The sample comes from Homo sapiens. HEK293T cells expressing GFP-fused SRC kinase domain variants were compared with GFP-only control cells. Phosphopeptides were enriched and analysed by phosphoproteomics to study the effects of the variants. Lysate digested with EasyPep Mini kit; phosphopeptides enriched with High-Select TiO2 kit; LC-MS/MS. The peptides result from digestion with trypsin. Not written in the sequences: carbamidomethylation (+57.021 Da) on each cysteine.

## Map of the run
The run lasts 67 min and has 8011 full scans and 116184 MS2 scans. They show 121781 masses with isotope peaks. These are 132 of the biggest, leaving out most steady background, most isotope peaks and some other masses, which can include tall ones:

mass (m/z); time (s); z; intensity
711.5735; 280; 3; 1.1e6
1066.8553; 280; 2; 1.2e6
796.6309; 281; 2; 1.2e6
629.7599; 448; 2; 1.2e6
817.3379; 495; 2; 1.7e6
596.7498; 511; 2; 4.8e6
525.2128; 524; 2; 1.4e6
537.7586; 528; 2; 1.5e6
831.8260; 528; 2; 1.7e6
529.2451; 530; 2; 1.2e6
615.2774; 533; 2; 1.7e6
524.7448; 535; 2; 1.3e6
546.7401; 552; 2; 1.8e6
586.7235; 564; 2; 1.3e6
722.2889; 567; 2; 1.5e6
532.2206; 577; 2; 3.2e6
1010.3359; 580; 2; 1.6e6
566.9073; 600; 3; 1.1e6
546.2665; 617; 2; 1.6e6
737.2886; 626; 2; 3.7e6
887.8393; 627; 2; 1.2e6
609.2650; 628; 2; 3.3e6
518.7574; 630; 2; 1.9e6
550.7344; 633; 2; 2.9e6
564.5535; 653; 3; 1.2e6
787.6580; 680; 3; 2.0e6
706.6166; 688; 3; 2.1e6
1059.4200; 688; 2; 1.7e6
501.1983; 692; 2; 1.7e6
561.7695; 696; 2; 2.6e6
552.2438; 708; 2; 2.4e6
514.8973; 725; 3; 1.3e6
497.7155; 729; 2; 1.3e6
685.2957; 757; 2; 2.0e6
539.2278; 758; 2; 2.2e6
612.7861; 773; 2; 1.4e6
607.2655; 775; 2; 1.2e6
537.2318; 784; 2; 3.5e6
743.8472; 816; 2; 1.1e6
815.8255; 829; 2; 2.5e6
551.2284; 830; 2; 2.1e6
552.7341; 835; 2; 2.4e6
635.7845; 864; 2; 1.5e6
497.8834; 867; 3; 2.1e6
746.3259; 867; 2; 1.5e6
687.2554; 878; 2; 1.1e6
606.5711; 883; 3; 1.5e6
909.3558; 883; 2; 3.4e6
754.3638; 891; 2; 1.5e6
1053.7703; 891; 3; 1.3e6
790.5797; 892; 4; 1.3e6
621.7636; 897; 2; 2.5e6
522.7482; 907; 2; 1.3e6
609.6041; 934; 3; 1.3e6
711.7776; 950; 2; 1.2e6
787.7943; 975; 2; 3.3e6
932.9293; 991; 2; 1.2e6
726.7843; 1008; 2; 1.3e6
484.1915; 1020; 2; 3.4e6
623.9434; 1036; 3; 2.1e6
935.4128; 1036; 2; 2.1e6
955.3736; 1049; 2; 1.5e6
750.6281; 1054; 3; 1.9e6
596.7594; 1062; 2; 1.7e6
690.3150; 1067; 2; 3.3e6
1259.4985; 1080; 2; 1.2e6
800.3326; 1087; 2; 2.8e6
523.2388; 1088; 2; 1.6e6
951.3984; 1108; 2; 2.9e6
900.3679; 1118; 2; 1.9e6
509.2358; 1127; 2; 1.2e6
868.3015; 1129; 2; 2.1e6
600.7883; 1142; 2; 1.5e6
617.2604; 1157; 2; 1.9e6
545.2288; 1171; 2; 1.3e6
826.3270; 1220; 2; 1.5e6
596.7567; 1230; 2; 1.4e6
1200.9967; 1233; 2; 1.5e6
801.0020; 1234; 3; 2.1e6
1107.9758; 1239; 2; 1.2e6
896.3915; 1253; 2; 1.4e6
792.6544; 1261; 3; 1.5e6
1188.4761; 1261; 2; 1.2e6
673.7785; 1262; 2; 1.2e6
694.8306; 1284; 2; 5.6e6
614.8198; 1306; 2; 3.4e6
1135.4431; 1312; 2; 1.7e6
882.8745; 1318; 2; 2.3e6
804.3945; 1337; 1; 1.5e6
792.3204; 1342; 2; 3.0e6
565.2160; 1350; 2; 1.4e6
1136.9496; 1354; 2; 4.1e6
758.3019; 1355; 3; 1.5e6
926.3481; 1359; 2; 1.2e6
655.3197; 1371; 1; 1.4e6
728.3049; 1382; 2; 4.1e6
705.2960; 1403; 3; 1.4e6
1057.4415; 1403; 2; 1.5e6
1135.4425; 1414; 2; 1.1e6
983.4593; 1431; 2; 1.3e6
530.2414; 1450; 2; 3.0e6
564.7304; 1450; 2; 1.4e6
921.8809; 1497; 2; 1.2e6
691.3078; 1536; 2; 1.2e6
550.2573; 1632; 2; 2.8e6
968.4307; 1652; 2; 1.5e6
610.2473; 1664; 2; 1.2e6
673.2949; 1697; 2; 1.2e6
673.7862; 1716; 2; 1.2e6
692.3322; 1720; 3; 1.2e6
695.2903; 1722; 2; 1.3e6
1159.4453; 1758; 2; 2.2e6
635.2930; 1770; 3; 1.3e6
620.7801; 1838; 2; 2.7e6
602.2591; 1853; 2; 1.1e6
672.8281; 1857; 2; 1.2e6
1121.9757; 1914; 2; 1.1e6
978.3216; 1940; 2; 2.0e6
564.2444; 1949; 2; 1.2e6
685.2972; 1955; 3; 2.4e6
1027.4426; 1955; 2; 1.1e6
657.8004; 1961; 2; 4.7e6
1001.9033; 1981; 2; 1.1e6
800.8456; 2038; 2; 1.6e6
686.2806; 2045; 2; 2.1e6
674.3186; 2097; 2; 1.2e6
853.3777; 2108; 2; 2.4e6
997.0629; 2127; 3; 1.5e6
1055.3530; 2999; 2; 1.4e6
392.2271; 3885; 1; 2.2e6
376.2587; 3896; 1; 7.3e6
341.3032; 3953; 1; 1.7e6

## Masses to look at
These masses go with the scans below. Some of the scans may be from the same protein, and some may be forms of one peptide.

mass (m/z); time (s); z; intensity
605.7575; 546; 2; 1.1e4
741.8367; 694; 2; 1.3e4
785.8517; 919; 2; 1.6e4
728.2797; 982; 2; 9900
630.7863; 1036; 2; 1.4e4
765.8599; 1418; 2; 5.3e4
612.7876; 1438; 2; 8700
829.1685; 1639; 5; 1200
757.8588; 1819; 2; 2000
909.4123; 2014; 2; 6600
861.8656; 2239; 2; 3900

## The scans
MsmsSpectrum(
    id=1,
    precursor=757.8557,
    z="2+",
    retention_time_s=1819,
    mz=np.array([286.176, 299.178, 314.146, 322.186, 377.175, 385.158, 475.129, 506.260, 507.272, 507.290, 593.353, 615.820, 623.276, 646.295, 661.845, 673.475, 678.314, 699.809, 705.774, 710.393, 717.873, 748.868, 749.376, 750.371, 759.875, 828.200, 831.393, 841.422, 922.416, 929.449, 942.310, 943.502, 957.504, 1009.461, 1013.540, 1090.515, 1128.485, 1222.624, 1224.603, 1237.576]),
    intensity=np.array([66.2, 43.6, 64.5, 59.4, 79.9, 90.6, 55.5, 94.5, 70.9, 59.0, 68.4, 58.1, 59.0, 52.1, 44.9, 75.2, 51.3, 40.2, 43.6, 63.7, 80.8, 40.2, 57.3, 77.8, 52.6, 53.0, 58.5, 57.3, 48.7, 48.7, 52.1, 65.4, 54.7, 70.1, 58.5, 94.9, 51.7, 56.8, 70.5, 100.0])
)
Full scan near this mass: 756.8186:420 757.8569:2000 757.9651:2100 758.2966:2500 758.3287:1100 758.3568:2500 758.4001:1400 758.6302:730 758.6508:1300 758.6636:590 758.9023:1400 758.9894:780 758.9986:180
Labelled peaks: y(4) = 506.260, y(6) +GD = 678.314, b(8) = 1009.461, b(10) +VE = 1237.576, b(9)-H2O = 1090.515
Best match: RPLNIY(ph)GDVEMK (confidence 0.90)

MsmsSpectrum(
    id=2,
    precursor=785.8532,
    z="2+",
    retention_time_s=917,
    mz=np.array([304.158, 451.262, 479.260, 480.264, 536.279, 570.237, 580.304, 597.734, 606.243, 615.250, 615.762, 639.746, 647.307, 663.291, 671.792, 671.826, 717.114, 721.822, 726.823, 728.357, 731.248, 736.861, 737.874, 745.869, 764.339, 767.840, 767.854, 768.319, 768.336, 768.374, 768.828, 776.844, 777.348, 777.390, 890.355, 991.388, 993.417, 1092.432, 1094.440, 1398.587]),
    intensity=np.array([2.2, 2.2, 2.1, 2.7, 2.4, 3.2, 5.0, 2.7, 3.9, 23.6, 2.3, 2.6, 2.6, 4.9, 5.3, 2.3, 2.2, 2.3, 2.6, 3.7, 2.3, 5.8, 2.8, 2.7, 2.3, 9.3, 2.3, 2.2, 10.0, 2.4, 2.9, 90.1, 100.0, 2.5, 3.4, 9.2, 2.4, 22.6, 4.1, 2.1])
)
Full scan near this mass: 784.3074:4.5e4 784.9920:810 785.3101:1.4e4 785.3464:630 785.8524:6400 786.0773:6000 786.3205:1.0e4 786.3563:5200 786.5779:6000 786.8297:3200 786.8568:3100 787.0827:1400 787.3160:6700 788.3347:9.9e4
Labelled peaks: y(2) +ER = 304.158, y(5) +QSQ = 647.307, y(7) +TY(ph) = 991.388, y(8) +T = 1092.432, y(9) 2+ +H = 615.250, y(10) 2+ +L = 671.792, b(4) = 479.260, b(5) +T = 580.304, b(9) 2+ = 570.237, y(9)-H2O 2+ = 606.243, a(4) = 451.262, parent-H3PO4 2+ = 736.861, parent-H2O 2+ = 776.844, parent-H2O 2+ M+1 = 777.348
Best match: EVLHTTY(ph)QSQER (confidence 0.98)

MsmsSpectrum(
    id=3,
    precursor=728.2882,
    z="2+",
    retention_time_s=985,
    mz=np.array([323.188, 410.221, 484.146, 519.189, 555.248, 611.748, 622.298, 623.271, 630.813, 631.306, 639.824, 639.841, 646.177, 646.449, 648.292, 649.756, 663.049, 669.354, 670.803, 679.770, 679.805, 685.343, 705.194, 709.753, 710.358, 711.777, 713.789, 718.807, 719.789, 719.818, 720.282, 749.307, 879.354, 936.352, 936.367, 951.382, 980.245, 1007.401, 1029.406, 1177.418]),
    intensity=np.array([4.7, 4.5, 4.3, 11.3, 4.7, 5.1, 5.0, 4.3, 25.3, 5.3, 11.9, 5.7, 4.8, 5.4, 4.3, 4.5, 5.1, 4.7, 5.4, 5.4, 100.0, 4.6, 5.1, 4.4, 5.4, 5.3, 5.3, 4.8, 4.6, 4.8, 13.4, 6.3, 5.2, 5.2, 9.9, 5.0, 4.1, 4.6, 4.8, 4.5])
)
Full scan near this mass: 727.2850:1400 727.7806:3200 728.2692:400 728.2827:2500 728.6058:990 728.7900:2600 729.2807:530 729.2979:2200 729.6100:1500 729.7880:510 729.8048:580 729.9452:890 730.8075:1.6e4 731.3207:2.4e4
Labelled peaks: y(7) = 879.354, y(8) +G = 936.367, y(9) +A = 1007.401, y(11) 2+ +SQ = 611.748
Best match: CASQAGMTAY(ph)GTR via the M+2 peak (confidence 0.70); CASQAGMTAYGT(ph)R via the M+2 peak (confidence 0.05)
Localization is not certain.

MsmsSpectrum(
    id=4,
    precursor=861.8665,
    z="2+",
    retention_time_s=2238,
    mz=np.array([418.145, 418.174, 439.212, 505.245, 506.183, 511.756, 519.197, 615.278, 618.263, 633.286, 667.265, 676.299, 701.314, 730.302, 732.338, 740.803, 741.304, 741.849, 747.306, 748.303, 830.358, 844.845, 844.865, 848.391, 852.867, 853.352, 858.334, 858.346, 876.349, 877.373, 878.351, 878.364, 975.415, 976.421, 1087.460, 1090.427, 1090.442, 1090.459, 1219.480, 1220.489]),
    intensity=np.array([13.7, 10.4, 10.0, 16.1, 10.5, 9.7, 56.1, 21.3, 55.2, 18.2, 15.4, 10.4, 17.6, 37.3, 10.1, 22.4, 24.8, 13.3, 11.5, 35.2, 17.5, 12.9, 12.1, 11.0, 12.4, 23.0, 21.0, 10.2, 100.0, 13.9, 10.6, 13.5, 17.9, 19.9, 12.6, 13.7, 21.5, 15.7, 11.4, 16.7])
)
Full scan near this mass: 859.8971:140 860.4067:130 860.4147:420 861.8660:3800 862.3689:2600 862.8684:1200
Labelled peaks: y(2) +Y(ph)R = 418.145, y(3) +T = 519.197, y(4) +V = 618.263, y(5) +E = 747.306, y(6) +E = 876.349, y(7) +V = 975.415, y(8) +D = 1090.442, y(9) +E = 1219.480, y(10) 2+ +N = 667.265, y(11) 2+ +F = 740.803, b(5) = 633.286, b(6) +D = 748.303, b(8) +VE = 976.421, y(6)-H2O = 858.334, b(5)-H2O = 615.278, b(6)-H2O = 730.302, b(7)-NH3 = 830.358, b(9)-H2O = 1087.460, parent-H2O 2+ = 852.867, parent-NH3 2+ = 853.352, int FNED = 506.183, y(11) 2+ M+1 = 741.304, y(9) M+1 = 1220.489
Best match: ELFNEDVEEVTY(ph)R (confidence 0.99)

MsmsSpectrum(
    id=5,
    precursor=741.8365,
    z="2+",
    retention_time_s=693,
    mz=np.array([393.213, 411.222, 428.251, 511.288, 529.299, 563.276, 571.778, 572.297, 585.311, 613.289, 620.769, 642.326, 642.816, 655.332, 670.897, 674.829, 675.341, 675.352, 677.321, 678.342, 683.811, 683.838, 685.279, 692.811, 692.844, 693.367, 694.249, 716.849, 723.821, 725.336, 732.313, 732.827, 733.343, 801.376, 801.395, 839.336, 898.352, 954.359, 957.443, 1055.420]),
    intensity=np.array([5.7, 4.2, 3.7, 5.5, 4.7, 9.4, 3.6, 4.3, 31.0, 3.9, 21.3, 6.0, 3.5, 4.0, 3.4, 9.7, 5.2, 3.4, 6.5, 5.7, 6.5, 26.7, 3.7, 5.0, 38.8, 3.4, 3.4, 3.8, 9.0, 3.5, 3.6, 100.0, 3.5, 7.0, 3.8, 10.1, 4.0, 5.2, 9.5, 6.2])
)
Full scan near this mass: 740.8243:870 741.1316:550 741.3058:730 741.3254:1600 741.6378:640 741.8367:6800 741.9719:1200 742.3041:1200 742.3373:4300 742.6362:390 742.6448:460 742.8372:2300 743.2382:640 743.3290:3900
Labelled peaks: no ion series assigned
Best match: no confident match

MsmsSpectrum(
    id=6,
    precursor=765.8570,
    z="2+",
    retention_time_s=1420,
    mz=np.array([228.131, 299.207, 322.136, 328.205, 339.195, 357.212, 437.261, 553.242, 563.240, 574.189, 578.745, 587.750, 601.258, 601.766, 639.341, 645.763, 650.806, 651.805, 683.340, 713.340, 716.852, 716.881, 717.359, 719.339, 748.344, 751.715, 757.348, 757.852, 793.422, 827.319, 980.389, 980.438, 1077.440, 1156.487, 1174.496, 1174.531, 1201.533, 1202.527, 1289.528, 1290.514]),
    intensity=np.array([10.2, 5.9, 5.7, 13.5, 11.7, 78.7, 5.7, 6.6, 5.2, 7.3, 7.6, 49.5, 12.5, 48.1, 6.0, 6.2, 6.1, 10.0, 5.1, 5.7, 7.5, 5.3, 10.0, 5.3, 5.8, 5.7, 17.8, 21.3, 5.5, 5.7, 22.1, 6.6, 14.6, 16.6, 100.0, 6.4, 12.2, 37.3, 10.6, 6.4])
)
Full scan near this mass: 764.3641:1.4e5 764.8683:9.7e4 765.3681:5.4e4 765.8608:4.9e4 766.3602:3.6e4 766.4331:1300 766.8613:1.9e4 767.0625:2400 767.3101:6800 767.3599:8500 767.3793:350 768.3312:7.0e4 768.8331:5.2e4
Labelled peaks: y(8) = 980.389, y(9) +P = 1077.440, y(10) +P = 1174.496, y(10) 2+ = 587.750, y(11) +D = 1289.528, b(3) +KLD = 357.212, b(8) = 793.422, y(4)-NH3 = 574.189, y(10)-H2O = 1156.487, y(10)-H2O 2+ = 578.745, parent-NH3 2+ = 757.348, parent-NH3 2+ M+1 = 757.852
Best match: KLDPPGGQFY(ph)NSK (confidence 0.90)

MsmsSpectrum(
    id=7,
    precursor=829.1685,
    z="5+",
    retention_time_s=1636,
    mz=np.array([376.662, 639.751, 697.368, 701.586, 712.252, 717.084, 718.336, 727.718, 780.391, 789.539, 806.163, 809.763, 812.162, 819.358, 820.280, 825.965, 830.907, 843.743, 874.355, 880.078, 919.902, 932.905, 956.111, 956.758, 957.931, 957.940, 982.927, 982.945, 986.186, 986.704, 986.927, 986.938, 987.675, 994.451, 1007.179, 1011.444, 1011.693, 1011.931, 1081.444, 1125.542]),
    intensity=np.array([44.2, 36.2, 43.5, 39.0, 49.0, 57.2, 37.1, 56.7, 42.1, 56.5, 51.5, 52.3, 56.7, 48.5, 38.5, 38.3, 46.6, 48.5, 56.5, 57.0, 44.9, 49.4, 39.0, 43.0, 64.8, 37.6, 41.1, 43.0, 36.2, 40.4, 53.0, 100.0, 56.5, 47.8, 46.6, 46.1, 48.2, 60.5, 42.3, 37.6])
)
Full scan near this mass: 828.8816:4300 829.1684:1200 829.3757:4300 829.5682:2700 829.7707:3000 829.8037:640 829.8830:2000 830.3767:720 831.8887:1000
Labelled peaks: y(6) = 697.368, b(11) 2+ = 639.751, b(15) 2+ = 874.355, b(17) 2+ +KP = 986.927, y(14)-NH3 2+ = 819.358
Best match: VTVS(ph)SDHEEVDNPEEKPEEEKEEVIDDQENLAHSR (confidence 0.25); VTVSS(ph)DHEEVDNPEEKPEEEKEEVIDDQENLAHSR (confidence 0.25); VT(ph)VSSDHEEVDNPEEKPEEEKEEVIDDQENLAHSR (confidence 0.10)
Localization is not certain.

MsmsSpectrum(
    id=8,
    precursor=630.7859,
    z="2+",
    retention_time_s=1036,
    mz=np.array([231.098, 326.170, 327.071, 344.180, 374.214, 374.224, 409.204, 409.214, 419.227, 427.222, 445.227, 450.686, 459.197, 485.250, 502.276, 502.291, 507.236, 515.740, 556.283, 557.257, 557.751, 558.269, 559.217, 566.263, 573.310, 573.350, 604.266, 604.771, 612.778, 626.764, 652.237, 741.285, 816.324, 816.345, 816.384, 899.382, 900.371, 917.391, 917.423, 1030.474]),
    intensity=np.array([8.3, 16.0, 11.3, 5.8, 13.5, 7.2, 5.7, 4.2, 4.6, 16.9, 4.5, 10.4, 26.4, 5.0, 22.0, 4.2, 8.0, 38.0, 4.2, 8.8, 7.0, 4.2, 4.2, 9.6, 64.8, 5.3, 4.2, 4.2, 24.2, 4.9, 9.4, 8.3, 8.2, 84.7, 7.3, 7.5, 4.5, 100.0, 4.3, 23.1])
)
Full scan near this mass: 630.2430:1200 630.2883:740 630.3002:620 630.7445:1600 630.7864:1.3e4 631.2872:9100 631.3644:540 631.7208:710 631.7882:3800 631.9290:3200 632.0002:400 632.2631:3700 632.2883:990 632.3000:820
Labelled peaks: y(3) +AQR = 374.214, y(4) +Q = 502.276, y(5) +A = 573.310, y(6) +Y(ph) = 816.345, y(7) +T = 917.391, y(7) 2+ = 459.197, y(8) +L = 1030.474, y(8) 2+ = 515.740, y(9) 2+ +T = 566.263, b(2) +ET = 231.098, b(3) +L = 344.180, b(4) +T = 445.227, y(4)-NH3 = 485.250, y(5)-NH3 = 556.283, y(7)-H2O = 899.382, y(7)-NH3 = 900.371, y(7)-NH3 2+ = 450.686, y(9)-H2O 2+ = 557.257, y(9)-NH3 2+ = 557.751, b(3)-H2O = 326.170, b(4)-H2O = 427.222, b(6)-H2O = 741.285, int TLTY(ph) = 559.217
Best match: ETLTY(ph)AQAQR (confidence 0.99)

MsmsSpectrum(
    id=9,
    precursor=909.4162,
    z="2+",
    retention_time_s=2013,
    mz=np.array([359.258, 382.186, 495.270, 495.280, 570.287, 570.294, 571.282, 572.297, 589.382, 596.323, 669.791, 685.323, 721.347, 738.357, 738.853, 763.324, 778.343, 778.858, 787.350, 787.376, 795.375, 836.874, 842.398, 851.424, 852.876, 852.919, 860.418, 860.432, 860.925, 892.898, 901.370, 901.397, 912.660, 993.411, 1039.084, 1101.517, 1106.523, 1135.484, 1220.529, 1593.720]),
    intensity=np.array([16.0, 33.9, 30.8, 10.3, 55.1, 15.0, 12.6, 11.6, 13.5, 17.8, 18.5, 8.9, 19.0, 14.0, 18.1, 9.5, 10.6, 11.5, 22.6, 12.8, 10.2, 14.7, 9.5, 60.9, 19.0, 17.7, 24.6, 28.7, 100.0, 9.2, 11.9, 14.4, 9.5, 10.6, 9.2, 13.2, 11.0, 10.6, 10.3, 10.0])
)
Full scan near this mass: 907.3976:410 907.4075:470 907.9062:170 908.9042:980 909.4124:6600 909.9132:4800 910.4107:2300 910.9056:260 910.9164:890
Labelled peaks: y(5) = 570.287, y(13) 2+ = 787.350, y(14) 2+ +M = 852.876, b(3) +LMH = 382.186, b(4) +L = 495.270, b(5) +T = 596.323, b(6) +S(ph) = 763.324, b(13) 2+ = 778.858, y(13)-H3PO4 2+ = 738.357, y(13)-H2O 2+ = 778.343, b(14)-H3PO4 2+ = 787.376, parent-H3PO4 2+ = 860.418, y(13)-H3PO4 2+ M+1 = 738.853
Best match: LMHLTS(ph)EELNPNPDK (confidence 0.95)

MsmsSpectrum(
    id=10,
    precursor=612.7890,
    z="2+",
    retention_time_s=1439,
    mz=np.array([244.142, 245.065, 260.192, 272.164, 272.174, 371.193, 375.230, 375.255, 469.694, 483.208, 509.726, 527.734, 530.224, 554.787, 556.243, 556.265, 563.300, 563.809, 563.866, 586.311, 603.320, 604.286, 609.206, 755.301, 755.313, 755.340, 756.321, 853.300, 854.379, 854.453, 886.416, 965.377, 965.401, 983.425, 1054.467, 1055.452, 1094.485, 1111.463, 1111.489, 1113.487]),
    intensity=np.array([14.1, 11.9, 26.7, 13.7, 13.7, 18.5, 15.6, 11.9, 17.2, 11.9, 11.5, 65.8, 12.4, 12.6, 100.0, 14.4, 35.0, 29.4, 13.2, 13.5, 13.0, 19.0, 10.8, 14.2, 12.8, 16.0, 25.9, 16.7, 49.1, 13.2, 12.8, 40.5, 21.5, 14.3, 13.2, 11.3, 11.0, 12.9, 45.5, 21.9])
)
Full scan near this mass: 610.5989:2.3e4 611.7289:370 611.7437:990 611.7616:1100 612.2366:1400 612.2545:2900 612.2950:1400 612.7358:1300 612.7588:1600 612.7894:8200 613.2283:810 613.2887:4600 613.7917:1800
Labelled peaks: no ion series assigned
Best match: unknown

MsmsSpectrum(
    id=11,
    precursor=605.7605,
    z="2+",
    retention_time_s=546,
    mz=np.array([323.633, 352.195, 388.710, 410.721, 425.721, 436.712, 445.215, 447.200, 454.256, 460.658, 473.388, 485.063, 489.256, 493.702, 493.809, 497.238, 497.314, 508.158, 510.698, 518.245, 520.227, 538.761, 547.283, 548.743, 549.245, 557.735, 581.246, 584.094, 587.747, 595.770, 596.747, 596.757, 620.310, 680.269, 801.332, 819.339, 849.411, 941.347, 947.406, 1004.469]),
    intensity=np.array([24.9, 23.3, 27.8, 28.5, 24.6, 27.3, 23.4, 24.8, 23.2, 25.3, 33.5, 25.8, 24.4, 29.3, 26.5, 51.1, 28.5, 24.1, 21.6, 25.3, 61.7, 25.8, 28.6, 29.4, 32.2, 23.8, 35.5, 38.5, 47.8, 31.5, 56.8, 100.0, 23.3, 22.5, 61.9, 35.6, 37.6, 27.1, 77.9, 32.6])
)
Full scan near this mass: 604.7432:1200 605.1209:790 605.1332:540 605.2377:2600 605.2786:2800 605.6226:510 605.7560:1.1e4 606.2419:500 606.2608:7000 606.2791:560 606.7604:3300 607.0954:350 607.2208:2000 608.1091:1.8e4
Labelled peaks: y(10) 2+ = 520.227, y(11) 2+ +G = 548.743, b(9) = 819.339, b(10) +Q = 947.406, b(8)-H3PO4 = 620.310, b(9)-H2O = 801.332, b(10)-H3PO4 = 849.411, b(11)-H2O 2+ = 493.702, b(12)-H3PO4 2+ = 497.238, parent-H2O 2+ = 596.757, y(11) 2+ M+1 = 549.245
Best match: GGGPGKS(ph)PTQGST (confidence 0.98)

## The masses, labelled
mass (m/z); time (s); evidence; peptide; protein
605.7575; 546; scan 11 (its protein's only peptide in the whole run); GGGPGKS(ph)PTQGST; MZT2A (rests on one peptide)
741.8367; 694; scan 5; not assigned; -
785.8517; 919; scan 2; EVLHTTY(ph)QSQER; NARF
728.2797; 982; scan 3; CASQAGMTAY(ph)GTR via the M+2 peak (uncertain); CNN3, if the peptide is right
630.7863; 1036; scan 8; ETLTY(ph)AQAQR; BRD1 (or a close relative)
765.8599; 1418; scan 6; KLDPPGGQFY(ph)NSK; CD2BP2
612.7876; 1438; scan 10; not assigned; -
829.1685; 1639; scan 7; VTVS(ph)SDHEEVDNPEEKPEEEKEEVIDDQENLAHSR (only a guess); SETD5, if the peptide is right
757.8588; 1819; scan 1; RPLNIY(ph)GDVEMK; BRD1
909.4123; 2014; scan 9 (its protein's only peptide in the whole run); LMHLTS(ph)EELNPNPDK; NUDCD1 (rests on one peptide)
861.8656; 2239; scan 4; ELFNEDVEEVTY(ph)R; NARF

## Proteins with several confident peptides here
- Scans 1 and 8: 2 peptides of Bromodomain-containing protein 1 (BRD1, O95696). These scans cover residues 29-38 and 396-407 of its 1058 residues. 1 of the peptides could also come from a close relative.
- Scans 2 and 4: 2 peptides of Nuclear prelamin A recognition factor (NARF, Q9UHQ1). These scans cover residues 309-321 and 436-447 of its 456 residues.